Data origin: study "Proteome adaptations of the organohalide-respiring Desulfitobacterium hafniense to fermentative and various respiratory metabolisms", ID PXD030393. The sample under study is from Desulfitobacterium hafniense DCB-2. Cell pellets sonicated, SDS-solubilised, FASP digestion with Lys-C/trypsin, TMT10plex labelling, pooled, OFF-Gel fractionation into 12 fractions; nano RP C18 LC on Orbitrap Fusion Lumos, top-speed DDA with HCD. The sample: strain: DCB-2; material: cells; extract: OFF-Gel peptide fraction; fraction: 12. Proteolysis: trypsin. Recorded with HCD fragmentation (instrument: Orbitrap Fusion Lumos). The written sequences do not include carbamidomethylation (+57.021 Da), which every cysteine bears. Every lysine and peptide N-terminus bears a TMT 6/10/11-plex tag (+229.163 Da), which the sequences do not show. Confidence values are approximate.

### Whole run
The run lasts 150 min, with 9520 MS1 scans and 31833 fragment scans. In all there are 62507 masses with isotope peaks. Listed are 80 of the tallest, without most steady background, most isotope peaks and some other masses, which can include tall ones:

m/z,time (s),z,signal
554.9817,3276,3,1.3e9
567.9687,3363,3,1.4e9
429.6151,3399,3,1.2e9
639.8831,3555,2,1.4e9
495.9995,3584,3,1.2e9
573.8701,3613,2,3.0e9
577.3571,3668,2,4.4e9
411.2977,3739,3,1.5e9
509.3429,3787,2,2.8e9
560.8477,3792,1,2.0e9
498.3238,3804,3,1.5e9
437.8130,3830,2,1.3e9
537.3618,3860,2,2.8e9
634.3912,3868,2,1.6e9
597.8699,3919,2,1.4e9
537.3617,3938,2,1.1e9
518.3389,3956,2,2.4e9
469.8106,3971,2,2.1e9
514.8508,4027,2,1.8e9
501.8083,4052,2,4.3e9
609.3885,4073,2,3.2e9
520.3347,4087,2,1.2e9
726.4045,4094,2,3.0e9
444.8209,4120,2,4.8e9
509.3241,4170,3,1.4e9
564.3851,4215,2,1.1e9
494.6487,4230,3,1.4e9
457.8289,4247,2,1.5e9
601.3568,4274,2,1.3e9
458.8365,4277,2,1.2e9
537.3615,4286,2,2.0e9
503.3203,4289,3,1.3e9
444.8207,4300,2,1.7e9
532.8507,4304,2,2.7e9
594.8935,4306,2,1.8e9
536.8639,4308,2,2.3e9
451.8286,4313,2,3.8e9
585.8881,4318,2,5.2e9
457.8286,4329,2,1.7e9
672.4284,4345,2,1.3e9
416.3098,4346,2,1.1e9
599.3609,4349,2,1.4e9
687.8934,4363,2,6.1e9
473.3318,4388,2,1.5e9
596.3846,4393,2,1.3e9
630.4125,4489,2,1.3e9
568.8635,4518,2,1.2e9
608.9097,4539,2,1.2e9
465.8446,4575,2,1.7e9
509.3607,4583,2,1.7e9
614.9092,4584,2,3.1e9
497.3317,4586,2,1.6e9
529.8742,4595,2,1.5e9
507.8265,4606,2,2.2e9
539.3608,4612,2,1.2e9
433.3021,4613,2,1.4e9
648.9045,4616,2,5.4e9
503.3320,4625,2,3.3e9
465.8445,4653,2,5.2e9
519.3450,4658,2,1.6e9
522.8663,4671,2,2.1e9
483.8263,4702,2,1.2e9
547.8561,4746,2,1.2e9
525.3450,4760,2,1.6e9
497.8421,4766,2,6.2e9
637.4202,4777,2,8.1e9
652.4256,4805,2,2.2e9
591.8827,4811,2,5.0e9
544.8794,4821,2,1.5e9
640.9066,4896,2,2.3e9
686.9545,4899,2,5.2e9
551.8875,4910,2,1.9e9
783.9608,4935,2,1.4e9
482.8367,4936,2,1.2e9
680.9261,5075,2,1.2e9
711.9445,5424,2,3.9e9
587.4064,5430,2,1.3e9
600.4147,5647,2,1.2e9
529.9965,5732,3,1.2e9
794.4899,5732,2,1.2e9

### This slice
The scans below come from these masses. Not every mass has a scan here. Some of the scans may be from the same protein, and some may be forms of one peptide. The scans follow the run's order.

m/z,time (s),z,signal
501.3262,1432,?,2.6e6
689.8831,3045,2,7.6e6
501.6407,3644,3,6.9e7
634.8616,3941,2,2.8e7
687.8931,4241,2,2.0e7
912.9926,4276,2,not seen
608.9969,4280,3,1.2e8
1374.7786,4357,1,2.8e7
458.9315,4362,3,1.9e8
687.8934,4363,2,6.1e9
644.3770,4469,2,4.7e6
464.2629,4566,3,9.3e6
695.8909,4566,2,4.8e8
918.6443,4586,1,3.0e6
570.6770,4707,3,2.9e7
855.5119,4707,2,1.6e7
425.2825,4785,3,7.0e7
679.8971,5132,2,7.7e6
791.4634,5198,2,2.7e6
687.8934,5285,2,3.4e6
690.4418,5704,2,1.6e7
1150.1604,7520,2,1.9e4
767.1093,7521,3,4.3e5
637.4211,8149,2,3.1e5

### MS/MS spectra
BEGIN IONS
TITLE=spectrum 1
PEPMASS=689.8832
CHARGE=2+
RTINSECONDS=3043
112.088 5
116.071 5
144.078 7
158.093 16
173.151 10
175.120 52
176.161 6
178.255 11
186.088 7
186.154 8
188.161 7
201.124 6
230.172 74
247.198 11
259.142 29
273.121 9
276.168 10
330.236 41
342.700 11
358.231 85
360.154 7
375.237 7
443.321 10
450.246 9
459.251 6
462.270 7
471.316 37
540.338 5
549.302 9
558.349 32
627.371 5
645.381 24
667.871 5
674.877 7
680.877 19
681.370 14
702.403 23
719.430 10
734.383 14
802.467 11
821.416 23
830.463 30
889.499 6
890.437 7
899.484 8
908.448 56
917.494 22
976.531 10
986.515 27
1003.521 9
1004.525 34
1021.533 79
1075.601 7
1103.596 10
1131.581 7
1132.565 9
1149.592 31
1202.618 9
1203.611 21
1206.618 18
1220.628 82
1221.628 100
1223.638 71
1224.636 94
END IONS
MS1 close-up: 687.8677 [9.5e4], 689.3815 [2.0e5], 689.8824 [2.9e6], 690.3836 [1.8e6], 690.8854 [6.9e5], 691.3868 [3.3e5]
Putative peptide: QLSSGQSSVTR
Confidence in the match: 0.99
Close rivals: none found
Protein: Putative cell wall binding repeat 2-containing protein (Dhaf_4483, B8FWI6)
Peak annotations: y1 175.12 | y2 276.17 | y3 375.24 | y4 462.27 | y5 549.30 | y7 734.38 | y8 821.42 | y9 908.45 | y10 1021.53 | b1 358.23 | b2 471.32 | b3 558.35 | b4 645.38 | b5 702.40 | b6 830.46 | b7 917.49 | b8 1004.53 | b9 1103.60 | y1-NH3 158.09 | y2-NH3 259.14 | y9-H2O 890.44 | y10-H2O 1003.52 | b3-H2O 540.34 | b4-H2O 627.37 | b7-H2O 899.48 | b8-H2O 986.52 | a1 330.24 | a2 443.32 | a6 802.47 | a7 889.50 | a8 976.53 | a9 1075.60 | p-H2O++ 680.88 | p-NH3++ 681.37 | internal GQ 186.09 | internal LS 201.12 | internal SGQ 273.12 | internal SSGQ 360.15 | immonium R-NH3 112.09 | intact tag 230.17

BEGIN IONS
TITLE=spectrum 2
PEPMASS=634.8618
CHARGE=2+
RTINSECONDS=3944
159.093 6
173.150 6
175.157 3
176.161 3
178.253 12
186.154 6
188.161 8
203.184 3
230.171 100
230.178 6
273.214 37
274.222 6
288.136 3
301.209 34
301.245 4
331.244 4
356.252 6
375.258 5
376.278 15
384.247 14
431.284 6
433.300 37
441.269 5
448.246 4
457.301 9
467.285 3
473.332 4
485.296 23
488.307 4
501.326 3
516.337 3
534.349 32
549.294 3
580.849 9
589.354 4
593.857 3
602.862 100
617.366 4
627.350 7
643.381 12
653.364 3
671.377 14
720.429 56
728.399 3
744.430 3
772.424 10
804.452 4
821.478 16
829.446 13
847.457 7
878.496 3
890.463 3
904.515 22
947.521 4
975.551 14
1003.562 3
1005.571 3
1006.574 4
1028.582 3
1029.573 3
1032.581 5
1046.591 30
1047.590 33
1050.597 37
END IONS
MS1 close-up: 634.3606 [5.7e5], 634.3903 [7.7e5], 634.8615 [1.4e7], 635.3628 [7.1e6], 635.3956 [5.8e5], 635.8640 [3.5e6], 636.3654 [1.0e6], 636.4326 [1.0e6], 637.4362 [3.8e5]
Putative peptide: AM(+15.99)TWTGK
Confidence in the match: 0.99
Close rivals: none found
Protein: Putative cell wall binding repeat 2-containing protein (Dhaf_4483, B8FWI6)
Peak annotations: y1 376.28 | y2 433.30 | y3 534.35 | y4 720.43 | y5 821.48 | b1 301.21 | b2 448.25 | b3 549.29 | y3-H2O 516.34 | y5-NH3 804.45 | y6-CH4SO 904.52 | b2-CH4SO 384.25 | b3-CH4SO 485.30 | b4-CH4SO 671.38 | b5-CH4SO 772.42 | b6-CH4SO 829.45 | a1 273.21 | p-CH4SO++ 602.86 | immonium W 159.09 | intact tag 230.17

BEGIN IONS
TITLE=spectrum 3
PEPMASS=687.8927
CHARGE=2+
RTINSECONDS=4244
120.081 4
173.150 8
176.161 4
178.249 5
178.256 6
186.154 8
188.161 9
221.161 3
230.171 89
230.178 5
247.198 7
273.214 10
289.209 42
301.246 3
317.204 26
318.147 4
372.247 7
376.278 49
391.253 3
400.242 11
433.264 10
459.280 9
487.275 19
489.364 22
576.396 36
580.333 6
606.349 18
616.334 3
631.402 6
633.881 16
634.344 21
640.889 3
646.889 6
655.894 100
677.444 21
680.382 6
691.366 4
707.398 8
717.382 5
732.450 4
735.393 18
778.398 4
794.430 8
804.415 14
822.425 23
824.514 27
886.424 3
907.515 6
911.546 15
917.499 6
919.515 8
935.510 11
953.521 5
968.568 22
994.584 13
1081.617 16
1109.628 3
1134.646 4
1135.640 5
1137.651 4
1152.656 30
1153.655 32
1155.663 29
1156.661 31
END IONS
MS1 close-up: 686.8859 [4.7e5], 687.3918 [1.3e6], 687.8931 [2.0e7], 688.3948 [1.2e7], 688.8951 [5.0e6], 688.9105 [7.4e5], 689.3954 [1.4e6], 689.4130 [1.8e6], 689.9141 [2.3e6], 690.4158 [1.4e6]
Putative peptide: SM(+15.99)SFTSIK
Confidence in the match: 0.99
Close rivals: none found
Protein: Putative cell wall binding repeat 2-containing protein (Dhaf_4483, B8FWI6)
Peak annotations: y1 376.28 | y2 489.36 | y3 576.40 | y4 677.44 | y5 824.51 | y6 911.55 | b1 317.20 | b6 886.42 | y7-CH4SO 994.58 | b2-CH4SO 400.24 | b3-CH4SO 487.28 | b4-CH4SO 634.34 | b5-CH4SO 735.39 | b6-CH4SO 822.43 | b7-CH4SO 935.51 | a1 289.21 | p-CH4SO++ 655.89 | immonium F 120.08 | intact tag 230.17

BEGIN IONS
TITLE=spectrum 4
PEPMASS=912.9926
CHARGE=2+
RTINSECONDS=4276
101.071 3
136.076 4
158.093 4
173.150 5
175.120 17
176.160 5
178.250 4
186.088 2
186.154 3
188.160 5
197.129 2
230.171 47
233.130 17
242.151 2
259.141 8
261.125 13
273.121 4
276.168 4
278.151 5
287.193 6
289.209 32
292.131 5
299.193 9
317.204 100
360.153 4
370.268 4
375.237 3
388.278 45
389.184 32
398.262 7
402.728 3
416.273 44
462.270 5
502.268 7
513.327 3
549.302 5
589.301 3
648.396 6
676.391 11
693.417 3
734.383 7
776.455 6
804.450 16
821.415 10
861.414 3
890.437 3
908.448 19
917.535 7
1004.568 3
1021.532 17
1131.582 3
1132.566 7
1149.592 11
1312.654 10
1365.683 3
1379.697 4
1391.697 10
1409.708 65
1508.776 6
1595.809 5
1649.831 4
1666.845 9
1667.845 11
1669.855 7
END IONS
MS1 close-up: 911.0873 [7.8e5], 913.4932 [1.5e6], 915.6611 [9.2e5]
Compared with scan 1, the neutral mass is about 446.22 Da heavier. Shared peaks include that scan's y2, y3, y4, y5, y7, y8, y9 and y10. Moved by the same mass: scan 1's b1 to 804.45 (b5 here), b2 to 917.54 (b6 here), b3 to 1004.57 (b7 here).
Putative peptide: SVPYQLSSGQSSVTR
Confidence in the match: 0.99
Close rivals: none found
Protein: Putative cell wall binding repeat 2-containing protein (Dhaf_4483, B8FWI6)
Peak annotations: y1 175.12 | y2 276.17 | y3 375.24 | y4 462.27 | y5 549.30 | y7 734.38 | y8 821.42 | y9 908.45 | y10 1021.53 | y11 1149.59 | y12 1312.65 | y13 1409.71 | y14 1508.78 | b1 317.20 | b2 416.27 | b3 513.33 | b4 676.39 | b5 804.45 | b6 917.54 | b7 1004.57 | y1-NH3 158.09 | y2-NH3 259.14 | y9-H2O 890.44 | y10-H2O++ 502.27 | y11-NH3 1132.57 | y13-H2O 1391.70 | b2-H2O 398.26 | a1 289.21 | a2 388.28 | a4 648.40 | a5 776.46 | internal GQ 186.09 | internal VP 197.13 | internal PY-CO 233.13 | internal QL 242.15 | internal PY 261.13 | internal SGQ 273.12 | internal YQ 292.13 | internal SSGQ 360.15 | internal PYQ 389.18 | internal PYQLS 589.30 | immonium Q 101.07 | immonium Y 136.08 | intact tag 230.17

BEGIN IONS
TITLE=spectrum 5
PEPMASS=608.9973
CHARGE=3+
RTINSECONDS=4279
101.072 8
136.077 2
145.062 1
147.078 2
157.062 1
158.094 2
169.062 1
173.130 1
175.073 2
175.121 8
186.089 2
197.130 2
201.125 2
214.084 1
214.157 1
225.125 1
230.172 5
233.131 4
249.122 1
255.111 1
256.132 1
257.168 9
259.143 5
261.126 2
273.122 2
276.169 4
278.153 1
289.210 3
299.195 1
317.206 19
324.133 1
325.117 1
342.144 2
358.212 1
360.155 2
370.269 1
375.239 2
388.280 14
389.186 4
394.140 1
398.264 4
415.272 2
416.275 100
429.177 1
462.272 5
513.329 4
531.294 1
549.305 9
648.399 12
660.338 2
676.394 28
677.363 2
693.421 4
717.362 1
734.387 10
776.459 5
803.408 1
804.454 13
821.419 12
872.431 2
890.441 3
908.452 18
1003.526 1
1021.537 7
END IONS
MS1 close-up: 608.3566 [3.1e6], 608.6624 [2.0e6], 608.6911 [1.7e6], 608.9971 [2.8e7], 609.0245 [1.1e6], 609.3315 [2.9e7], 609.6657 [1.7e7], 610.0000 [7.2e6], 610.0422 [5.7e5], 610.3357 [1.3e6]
The same neutral mass as scan 4, at another charge and at about the same time. Recurring here: that scan's y2, y3, y4, y5, y7, y8, y9 and y10.
Putative peptide: SVPYQLSSGQSSVTR
Confidence in the match: 0.99
Close rivals: none found
Protein: Putative cell wall binding repeat 2-containing protein (Dhaf_4483, B8FWI6)
Peak annotations: y1 175.12 | y2 276.17 | y3 375.24 | y4 462.27 | y5 549.31 | y6 677.36 | y7 734.39 | y8 821.42 | y9 908.45 | y10 1021.54 | b1 317.21 | b2 416.28 | b3 513.33 | b4 676.39 | b5 804.45 | y1-NH3 158.09 | y2-NH3 259.14 | y3-NH3 358.21 | y5-H2O 531.29 | y6-NH3 660.34 | y7-NH3 717.36 | y8-H2O 803.41 | y9-H2O 890.44 | y10-H2O 1003.53 | b2-H2O 398.26 | a1 289.21 | a2 388.28 | a4 648.40 | a5 776.46 | internal SG 145.06 | internal SS-CO 147.08 | internal SS-H2O 157.06 | internal LS-CO 173.13 | internal SS 175.07 | internal GQ 186.09 | internal VP 197.13 | internal LS 201.13 | internal PY-CO 233.13 | internal SGQ-H2O 255.11 | internal PY 261.13 | internal SGQ 273.12 | internal SSGQ 360.16 | internal PYQ 389.19 | immonium Q 101.07 | immonium Y 136.08 | intact tag 230.17

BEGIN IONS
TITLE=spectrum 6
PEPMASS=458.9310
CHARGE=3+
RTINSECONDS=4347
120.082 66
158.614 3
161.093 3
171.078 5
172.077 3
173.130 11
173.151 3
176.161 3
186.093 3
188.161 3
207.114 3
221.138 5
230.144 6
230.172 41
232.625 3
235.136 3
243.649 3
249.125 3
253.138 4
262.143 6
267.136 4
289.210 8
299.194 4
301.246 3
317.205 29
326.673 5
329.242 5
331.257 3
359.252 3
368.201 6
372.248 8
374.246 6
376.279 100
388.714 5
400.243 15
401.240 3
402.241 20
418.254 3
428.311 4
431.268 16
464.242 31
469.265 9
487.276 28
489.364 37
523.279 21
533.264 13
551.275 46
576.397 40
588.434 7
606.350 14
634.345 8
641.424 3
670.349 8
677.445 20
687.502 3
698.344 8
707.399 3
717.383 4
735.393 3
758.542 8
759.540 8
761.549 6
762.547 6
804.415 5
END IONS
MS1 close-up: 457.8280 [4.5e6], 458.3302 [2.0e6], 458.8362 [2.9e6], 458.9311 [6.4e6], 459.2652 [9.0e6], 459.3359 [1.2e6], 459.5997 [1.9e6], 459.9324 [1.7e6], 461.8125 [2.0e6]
Same neutral mass as scan 3, at another charge, but 2 min later. The peaks in common include scan 3's b1, y1, y2, y3 and y4.
Putative peptide: SM(+15.99)SFTSIK
Confidence in the match: 0.99
Close rivals: none found
Protein: Putative cell wall binding repeat 2-containing protein (Dhaf_4483, B8FWI6)
Peak annotations: y1 376.28 | y2 489.36 | y3 576.40 | y4 677.45 | b1 317.21 | b2 464.24 | b3 551.28 | b4 698.34 | y1-NH3 359.25 | b2-CH4SO 400.24 | b3-CH4SO 487.28 | b3-H2O 533.26 | b4-CH4SO 634.35 | b5-CH4SO 735.39 | a1 289.21 | a3 523.28 | a4 670.35 | internal FT 249.13 | immonium F 120.08 | intact tag 230.17

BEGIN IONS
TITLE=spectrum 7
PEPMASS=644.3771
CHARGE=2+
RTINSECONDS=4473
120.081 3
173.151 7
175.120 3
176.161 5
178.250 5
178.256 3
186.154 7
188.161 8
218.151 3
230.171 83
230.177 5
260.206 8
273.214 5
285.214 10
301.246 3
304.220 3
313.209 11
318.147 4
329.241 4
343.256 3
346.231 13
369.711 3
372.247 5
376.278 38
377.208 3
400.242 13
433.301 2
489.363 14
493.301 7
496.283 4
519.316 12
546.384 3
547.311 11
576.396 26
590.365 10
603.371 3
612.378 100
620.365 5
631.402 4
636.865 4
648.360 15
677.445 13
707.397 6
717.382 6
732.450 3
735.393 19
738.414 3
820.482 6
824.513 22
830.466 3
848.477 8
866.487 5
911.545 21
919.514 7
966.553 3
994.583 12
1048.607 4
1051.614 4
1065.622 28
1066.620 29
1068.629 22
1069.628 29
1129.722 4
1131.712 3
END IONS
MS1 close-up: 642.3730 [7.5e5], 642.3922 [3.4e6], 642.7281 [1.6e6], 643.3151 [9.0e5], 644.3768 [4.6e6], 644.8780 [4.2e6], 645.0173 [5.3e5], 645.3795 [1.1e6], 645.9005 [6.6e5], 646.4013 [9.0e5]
Compared with scan 3, the neutral mass is about 87.03 Da lighter. Shared peaks include scan 3's y1, y2, y3, y4, y5 and y6.
Putative peptide: M(+15.99)SFTSIK
Confidence in the match: 0.99
Close rivals: none found
Protein: Putative cell wall binding repeat 2-containing protein (Dhaf_4483, B8FWI6)
Peak annotations: y1 376.28 | y2 489.36 | y3 576.40 | y4 677.45 | y5 824.51 | y6 911.55 | b1 377.21 | b2-CH4SO 400.24 | b3-CH4SO 547.31 | b4-CH4SO 648.36 | b5-CH4SO 735.39 | b6-CH4SO 848.48 | p-CH4SO++ 612.38 | immonium F 120.08 | intact tag 230.17

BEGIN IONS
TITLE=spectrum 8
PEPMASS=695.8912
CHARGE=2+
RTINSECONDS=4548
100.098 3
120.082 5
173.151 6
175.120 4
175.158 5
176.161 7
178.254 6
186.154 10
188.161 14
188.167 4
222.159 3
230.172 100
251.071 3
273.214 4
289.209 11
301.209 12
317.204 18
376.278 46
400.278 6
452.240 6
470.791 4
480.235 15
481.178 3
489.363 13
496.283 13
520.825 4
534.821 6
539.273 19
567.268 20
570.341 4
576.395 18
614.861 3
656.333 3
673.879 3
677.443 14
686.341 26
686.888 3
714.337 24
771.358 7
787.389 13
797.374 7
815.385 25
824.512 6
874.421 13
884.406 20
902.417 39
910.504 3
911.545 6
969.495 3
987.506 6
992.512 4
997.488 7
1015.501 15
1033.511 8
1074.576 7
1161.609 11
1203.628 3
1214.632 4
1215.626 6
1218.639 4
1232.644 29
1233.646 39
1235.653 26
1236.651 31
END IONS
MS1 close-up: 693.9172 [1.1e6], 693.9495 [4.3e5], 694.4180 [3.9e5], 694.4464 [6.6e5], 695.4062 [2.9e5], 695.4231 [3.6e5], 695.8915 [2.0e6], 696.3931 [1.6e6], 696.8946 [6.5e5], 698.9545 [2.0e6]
Against scan 6, this peptide measures about 16.00 Da heavier. The peaks in common include scan 6's b1, y1, y2, y3 and y4. Moved by the same mass: that scan's b2 to 480.24, b3 to 567.27, b4 to 714.34.
Putative peptide: SM(+31.99)SFTSIK
Confidence in the match: 0.90
Close rivals: none found
Protein: Putative cell wall binding repeat 2-containing protein (Dhaf_4483, B8FWI6)
Peak annotations: y1 376.28 | y2 489.36 | y3 576.40 | y4 677.44 | y5 824.51 | y6 911.55 | y7 1074.58 | b1 317.20 | b2 480.24 | b3 567.27 | b4 714.34 | b5 815.39 | b6 902.42 | b7 1015.50 | b5-H2O 797.37 | b6-H2O 884.41 | b7-H2O 997.49 | a1 289.21 | a2 452.24 | a3 539.27 | a4 686.34 | a5 787.39 | a6 874.42 | a7 987.51 | p-H2O++ 686.89 | internal M(+31.99)S 251.07 | immonium F 120.08 | intact tag 230.17

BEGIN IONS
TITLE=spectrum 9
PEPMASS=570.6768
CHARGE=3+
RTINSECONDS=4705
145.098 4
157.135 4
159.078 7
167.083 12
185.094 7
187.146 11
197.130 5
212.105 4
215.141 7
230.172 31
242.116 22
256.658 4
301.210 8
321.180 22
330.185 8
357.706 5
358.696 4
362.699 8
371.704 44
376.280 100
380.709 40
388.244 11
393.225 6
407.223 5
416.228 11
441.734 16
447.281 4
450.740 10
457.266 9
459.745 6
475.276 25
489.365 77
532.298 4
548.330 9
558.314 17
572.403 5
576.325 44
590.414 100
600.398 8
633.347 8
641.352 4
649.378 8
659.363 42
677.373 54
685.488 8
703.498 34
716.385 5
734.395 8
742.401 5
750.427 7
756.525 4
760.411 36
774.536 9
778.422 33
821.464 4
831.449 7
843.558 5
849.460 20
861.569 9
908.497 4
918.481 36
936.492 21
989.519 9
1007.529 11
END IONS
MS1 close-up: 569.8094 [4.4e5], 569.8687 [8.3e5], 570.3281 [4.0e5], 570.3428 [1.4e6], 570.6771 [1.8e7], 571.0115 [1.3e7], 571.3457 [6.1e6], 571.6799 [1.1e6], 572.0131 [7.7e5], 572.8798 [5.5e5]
Putative peptide: ASSTTTASALTLK
Confidence in the match: 0.99
Close rivals: none found
Protein: Putative cell wall binding repeat 2-containing protein (Dhaf_4483, B8FWI6)
Peak annotations: y1 376.28 | y2 489.37 | y3 590.41 | y4 703.50 | y5 774.54 | y6 861.57 | b1 301.21 | b2 388.24 | b3 475.28 | b4 576.33 | b5 677.37 | b6 778.42 | b7 849.46 | b8 936.49 | b9 1007.53 | y3-H2O 572.40 | y4-H2O 685.49 | y5-H2O 756.53 | y6-H2O 843.56 | b3-H2O 457.27 | b4-H2O 558.31 | b5-H2O 659.36 | b6-H2O 760.41 | b7-H2O 831.45 | b8-H2O 918.48 | b9-H2O 989.52 | a3 447.28 | a4 548.33 | a5 649.38 | a6 750.43 | a7 821.46 | a8 908.50 | internal AS 159.08 | internal LT-CO 187.15 | internal LT-H2O 197.13 | internal LT 215.14 | intact tag 230.17

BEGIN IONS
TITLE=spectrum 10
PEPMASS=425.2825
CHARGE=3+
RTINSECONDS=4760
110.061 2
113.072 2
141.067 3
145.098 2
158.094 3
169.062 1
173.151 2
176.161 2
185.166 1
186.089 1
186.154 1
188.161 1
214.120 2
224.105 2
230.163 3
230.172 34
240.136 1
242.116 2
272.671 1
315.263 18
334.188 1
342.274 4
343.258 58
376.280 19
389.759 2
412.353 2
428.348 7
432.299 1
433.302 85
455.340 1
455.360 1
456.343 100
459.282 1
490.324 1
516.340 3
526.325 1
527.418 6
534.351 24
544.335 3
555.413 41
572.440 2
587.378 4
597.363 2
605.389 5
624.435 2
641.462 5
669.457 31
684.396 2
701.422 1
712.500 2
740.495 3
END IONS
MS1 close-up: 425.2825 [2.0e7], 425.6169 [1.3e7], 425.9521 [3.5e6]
Putative peptide: ILVNATGK
Confidence in the match: 0.99
Close rivals: none found
Protein: Putative cell wall binding repeat 2-containing protein (Dhaf_4483, B8FWI6)
Peak annotations: y1 376.28 | y2 433.30 | y3 534.35 | y4 605.39 | b1 343.26 | b2 456.34 | b3 555.41 | b4 669.46 | b5 740.50 | y3-H2O 516.34 | y4-H2O 587.38 | y5-H2O 701.42 | a1 315.26 | a2 428.35 | a3 527.42 | a4 641.46 | a5 712.50 | internal NA-CO 158.09 | internal NA 186.09 | internal VN 214.12 | intact tag 230.17

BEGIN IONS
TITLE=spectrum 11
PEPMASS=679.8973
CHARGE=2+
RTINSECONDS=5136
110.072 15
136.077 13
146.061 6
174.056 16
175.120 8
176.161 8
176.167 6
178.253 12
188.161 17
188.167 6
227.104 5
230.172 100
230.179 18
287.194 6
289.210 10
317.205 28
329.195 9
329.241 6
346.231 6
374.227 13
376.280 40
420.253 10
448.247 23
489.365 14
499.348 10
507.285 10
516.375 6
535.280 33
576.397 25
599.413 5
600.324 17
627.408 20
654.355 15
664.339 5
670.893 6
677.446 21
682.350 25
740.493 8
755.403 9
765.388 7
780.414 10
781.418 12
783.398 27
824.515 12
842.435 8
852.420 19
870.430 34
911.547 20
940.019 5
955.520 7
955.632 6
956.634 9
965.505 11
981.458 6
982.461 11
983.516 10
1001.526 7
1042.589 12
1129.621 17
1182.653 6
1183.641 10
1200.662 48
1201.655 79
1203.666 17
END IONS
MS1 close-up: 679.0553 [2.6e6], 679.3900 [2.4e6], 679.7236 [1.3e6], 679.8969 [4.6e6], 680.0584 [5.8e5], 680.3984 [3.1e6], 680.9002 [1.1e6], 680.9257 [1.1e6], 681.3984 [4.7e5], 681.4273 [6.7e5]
Against scan 3, this peptide measures about 15.99 Da lighter. The peaks in common include scan 3's b1, y1, y2, y3, y4, y5 and y6. Shifted by that mass: scan 3's b6 to 870.43.
Putative peptide: SMSFTSIK
Confidence in the match: 0.99
Close rivals: none found
Protein: Putative cell wall binding repeat 2-containing protein (Dhaf_4483, B8FWI6)
Peak annotations: y1 376.28 | y2 489.37 | y3 576.40 | y4 677.45 | y5 824.52 | y6 911.55 | y7 1042.59 | b1 317.21 | b2 448.25 | b3 535.28 | b4 682.35 | b5 783.40 | b6 870.43 | b7 983.52 | b4-H2O 664.34 | b5-H2O 765.39 | b6-H2O 852.42 | b7-H2O 965.51 | a1 289.21 | a2 420.25 | a3 507.29 | a4 654.36 | a5 755.40 | a6 842.44 | a7 955.52 | p-H2O++ 670.89 | intact tag 230.17

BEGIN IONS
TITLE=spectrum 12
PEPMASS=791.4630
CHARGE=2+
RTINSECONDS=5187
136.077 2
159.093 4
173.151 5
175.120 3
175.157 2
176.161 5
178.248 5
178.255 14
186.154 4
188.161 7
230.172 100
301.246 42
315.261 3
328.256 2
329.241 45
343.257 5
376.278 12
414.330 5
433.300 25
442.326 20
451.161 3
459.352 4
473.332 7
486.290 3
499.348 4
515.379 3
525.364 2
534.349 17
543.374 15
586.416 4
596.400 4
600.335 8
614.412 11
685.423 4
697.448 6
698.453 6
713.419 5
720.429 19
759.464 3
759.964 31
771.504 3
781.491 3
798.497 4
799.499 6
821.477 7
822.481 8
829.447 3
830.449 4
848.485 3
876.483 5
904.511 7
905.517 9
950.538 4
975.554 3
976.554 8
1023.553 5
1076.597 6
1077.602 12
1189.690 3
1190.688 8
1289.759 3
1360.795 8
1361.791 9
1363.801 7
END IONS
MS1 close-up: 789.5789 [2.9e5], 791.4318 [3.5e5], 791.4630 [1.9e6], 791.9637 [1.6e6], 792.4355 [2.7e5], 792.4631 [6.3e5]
Relative to scan 2, the neutral mass is about 313.20 Da heavier. Recurring here: scan 2's y1, y2, y3, y4 and y5. Moved by the same mass: scan 2's b1 to 614.41 (b4 here).
Putative peptide: VITAM(+15.99)TWTGK
Confidence in the match: 0.99
Close rivals: none found
Protein: Putative cell wall binding repeat 2-containing protein (Dhaf_4483, B8FWI6)
Peak annotations: y1 376.28 | y2 433.30 | y3 534.35 | y4 720.43 | y5 821.48 | b1 329.24 | b2 442.33 | b3 543.37 | b4 614.41 | y6-CH4SO 904.51 | y7-CH4SO 975.55 | y8-CH4SO 1076.60 | y9-CH4SO 1189.69 | b3-H2O 525.36 | b4-H2O 596.40 | b5-CH4SO 697.45 | b6-CH4SO 798.50 | a1 301.25 | a2 414.33 | a3 515.38 | a4 586.42 | p-CH4SO++ 759.46 | immonium W 159.09 | intact tag 230.17

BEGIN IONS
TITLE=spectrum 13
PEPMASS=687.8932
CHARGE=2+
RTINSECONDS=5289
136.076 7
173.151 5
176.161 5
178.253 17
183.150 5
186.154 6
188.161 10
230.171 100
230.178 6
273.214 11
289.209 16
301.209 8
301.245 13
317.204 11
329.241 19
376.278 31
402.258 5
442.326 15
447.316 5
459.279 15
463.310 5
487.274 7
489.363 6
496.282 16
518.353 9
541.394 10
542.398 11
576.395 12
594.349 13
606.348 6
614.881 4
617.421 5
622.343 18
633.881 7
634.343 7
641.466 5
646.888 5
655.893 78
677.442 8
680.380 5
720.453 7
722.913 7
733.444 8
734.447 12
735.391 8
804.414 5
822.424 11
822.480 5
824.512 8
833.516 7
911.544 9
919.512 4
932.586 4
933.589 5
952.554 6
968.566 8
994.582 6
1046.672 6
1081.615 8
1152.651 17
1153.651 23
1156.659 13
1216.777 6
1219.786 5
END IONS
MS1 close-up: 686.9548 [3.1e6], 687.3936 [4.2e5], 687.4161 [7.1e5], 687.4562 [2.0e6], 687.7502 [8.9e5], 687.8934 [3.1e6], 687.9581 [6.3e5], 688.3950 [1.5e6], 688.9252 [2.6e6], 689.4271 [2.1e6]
The same neutral mass as scan 6, in a different charge state, but 16 min later. The peaks in common include that scan's b1, y1, y2, y3 and y4.
Putative peptide: SM(+15.99)SFTSIK
Confidence in the match: 0.90
Close rivals: none found
Protein: Putative cell wall binding repeat 2-containing protein (Dhaf_4483, B8FWI6)
Peak annotations: y1 376.28 | y2 489.36 | y3 576.40 | y4 677.44 | y5 824.51 | y6 911.54 | b1 317.20 | y7-CH4SO 994.58 | b3-CH4SO 487.27 | b4-CH4SO 634.34 | b5-CH4SO 735.39 | b6-CH4SO 822.42 | a1 289.21 | p-CH4SO++ 655.89 | intact tag 230.17

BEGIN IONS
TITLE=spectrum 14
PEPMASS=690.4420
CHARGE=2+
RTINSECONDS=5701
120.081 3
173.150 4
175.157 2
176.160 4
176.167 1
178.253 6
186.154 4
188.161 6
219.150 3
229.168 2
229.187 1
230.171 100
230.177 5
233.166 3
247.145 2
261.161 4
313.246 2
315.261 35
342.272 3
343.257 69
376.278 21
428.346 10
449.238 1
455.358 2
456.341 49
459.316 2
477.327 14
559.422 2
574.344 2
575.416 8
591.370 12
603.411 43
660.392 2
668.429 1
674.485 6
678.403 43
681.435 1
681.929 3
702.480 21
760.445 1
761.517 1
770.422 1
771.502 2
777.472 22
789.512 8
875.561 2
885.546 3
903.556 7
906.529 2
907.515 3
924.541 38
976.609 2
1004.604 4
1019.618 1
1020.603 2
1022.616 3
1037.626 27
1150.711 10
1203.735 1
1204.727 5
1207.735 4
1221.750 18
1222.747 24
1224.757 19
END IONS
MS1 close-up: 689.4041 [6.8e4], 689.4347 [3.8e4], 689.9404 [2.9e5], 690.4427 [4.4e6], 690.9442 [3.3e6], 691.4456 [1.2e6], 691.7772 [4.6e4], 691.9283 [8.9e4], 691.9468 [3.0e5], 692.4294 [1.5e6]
Putative peptide: LIFVSNTK
Confidence in the match: 0.99
Close rivals: none found
Protein: Putative cell wall binding repeat 2-containing protein (Dhaf_4483, B8FWI6)
Peak annotations: y1 376.28 | y2 477.33 | y3 591.37 | y4 678.40 | y5 777.47 | y6 924.54 | y7 1037.63 | b1 343.26 | b2 456.34 | b3 603.41 | b4 702.48 | b5 789.51 | b6 903.56 | b7 1004.60 | y2-H2O 459.32 | y3-NH3 574.34 | y4-H2O 660.39 | y5-NH3 760.45 | y6-H2O 906.53 | y6-NH3 907.52 | y7-H2O 1019.62 | y7-NH3 1020.60 | b5-H2O 771.50 | b6-H2O 885.55 | a1 315.26 | a2 428.35 | a3 575.42 | a4 674.49 | a5 761.52 | a6 875.56 | a7 976.61 | p-H2O++ 681.44 | p-NH3++ 681.93 | internal FV-CO 219.15 | internal IF-CO 233.17 | internal FV 247.15 | internal IF 261.16 | immonium F 120.08 | intact tag 230.17

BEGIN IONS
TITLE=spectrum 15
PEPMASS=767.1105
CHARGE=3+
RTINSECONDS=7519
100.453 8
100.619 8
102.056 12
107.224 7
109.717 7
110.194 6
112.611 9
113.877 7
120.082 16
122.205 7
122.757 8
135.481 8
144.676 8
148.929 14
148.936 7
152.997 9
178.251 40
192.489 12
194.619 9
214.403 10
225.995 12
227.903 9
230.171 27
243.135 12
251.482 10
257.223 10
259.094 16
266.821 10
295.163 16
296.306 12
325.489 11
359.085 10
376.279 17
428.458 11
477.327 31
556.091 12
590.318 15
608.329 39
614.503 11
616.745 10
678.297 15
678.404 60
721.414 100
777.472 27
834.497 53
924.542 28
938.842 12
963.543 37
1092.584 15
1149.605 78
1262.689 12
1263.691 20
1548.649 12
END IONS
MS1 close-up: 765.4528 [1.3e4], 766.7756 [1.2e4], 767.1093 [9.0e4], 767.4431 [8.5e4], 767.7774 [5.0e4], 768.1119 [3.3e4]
Relative to scan 14, this peptide measures about 919.44 Da heavier. The peaks in common include that scan's y1, y2, y4, y5 and y6. Shifted by that mass: scan 14's b1 to 1262.69 (b9 here).
Putative peptide: NYTLLEEGLIFVSNTK
Confidence in the match: 0.99
Close rivals: none found
Protein: Putative cell wall binding repeat 2-containing protein (Dhaf_4483, B8FWI6)
Peak annotations: y1 376.28 | y2 477.33 | y4 678.40 | y5 777.47 | y6 924.54 | b3 608.33 | b4 721.41 | b5 834.50 | b6 963.54 | b7 1092.58 | b8 1149.61 | b9 1262.69 | b3-H2O 590.32 | internal LE 243.14 | internal EE 259.09 | immonium E 102.06 | immonium F 120.08 | intact tag 230.17

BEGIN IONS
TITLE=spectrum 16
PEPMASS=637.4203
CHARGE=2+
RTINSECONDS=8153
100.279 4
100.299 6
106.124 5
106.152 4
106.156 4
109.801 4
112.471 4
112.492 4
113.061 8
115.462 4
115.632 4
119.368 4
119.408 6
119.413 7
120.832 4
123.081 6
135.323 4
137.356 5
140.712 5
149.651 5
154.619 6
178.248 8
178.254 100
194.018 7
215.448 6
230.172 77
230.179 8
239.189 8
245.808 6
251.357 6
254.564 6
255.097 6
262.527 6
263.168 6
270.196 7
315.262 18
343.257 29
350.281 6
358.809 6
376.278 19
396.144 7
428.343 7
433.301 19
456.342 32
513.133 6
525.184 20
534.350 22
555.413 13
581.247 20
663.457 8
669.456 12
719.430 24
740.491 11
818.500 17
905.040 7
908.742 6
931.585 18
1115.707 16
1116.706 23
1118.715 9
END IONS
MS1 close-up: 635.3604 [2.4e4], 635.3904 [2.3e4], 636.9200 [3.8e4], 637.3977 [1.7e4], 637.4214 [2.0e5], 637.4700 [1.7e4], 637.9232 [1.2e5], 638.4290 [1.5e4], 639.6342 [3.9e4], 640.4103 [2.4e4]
Same neutral mass as scan 10, in a different charge state, but 57 min later. The peaks in common include scan 10's b1, b2, b3, b4, b5, y1, y2 and y3.
Putative peptide: ILVNATGK
Confidence in the match: 0.99
Close rivals: none found
Protein: Putative cell wall binding repeat 2-containing protein (Dhaf_4483, B8FWI6)
Peak annotations: y1 376.28 | y2 433.30 | y3 534.35 | y5 719.43 | y6 818.50 | y7 931.59 | b1 343.26 | b2 456.34 | b3 555.41 | b4 669.46 | b5 740.49 | a1 315.26 | a2 428.34 | intact tag 230.17

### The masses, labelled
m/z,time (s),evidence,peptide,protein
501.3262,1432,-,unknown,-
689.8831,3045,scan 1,QLSSGQSSVTR,Putative cell wall binding repeat 2-containing protein (B8FWI6)
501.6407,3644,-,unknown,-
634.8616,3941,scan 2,AM(+15.99)TWTGK,Putative cell wall binding repeat 2-containing protein (B8FWI6)
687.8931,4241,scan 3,SM(+15.99)SFTSIK,Putative cell wall binding repeat 2-containing protein (B8FWI6)
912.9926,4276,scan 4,SVPYQLSSGQSSVTR,Putative cell wall binding repeat 2-containing protein (B8FWI6)
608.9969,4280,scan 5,SVPYQLSSGQSSVTR,Putative cell wall binding repeat 2-containing protein (B8FWI6)
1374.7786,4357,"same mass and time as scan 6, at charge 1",SM(+15.99)SFTSIK,Putative cell wall binding repeat 2-containing protein (B8FWI6)
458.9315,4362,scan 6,SM(+15.99)SFTSIK,Putative cell wall binding repeat 2-containing protein (B8FWI6)
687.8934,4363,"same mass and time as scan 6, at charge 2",SM(+15.99)SFTSIK,Putative cell wall binding repeat 2-containing protein (B8FWI6)
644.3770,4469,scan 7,M(+15.99)SFTSIK,Putative cell wall binding repeat 2-containing protein (B8FWI6)
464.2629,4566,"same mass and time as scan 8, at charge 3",SM(+31.99)SFTSIK,Putative cell wall binding repeat 2-containing protein (B8FWI6)
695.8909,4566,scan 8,SM(+31.99)SFTSIK,Putative cell wall binding repeat 2-containing protein (B8FWI6)
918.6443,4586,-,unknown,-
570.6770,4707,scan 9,ASSTTTASALTLK,Putative cell wall binding repeat 2-containing protein (B8FWI6)
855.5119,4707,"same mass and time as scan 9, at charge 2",ASSTTTASALTLK,Putative cell wall binding repeat 2-containing protein (B8FWI6)
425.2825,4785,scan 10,ILVNATGK,Putative cell wall binding repeat 2-containing protein (B8FWI6)
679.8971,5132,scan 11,SMSFTSIK,Putative cell wall binding repeat 2-containing protein (B8FWI6)
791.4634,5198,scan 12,VITAM(+15.99)TWTGK,Putative cell wall binding repeat 2-containing protein (B8FWI6)
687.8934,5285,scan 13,SM(+15.99)SFTSIK,Putative cell wall binding repeat 2-containing protein (B8FWI6)
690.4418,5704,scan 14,LIFVSNTK,Putative cell wall binding repeat 2-containing protein (B8FWI6)
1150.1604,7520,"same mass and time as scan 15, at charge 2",NYTLLEEGLIFVSNTK,Putative cell wall binding repeat 2-containing protein (B8FWI6)
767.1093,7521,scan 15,NYTLLEEGLIFVSNTK,Putative cell wall binding repeat 2-containing protein (B8FWI6)
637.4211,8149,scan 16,ILVNATGK,Putative cell wall binding repeat 2-containing protein (B8FWI6)

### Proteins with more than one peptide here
- Scans 1, 2, 3, 4, 5, 6, 7, 8, 9, 10, 11, 12, 13, 14, 15 and 16: 10 peptides of Putative cell wall binding repeat 2-containing protein (Dhaf_4483, B8FWI6). These scans cover residues 541-556, 603-612, 689-703, 794-801, 873-880 and 900-912 of its 1135 residues.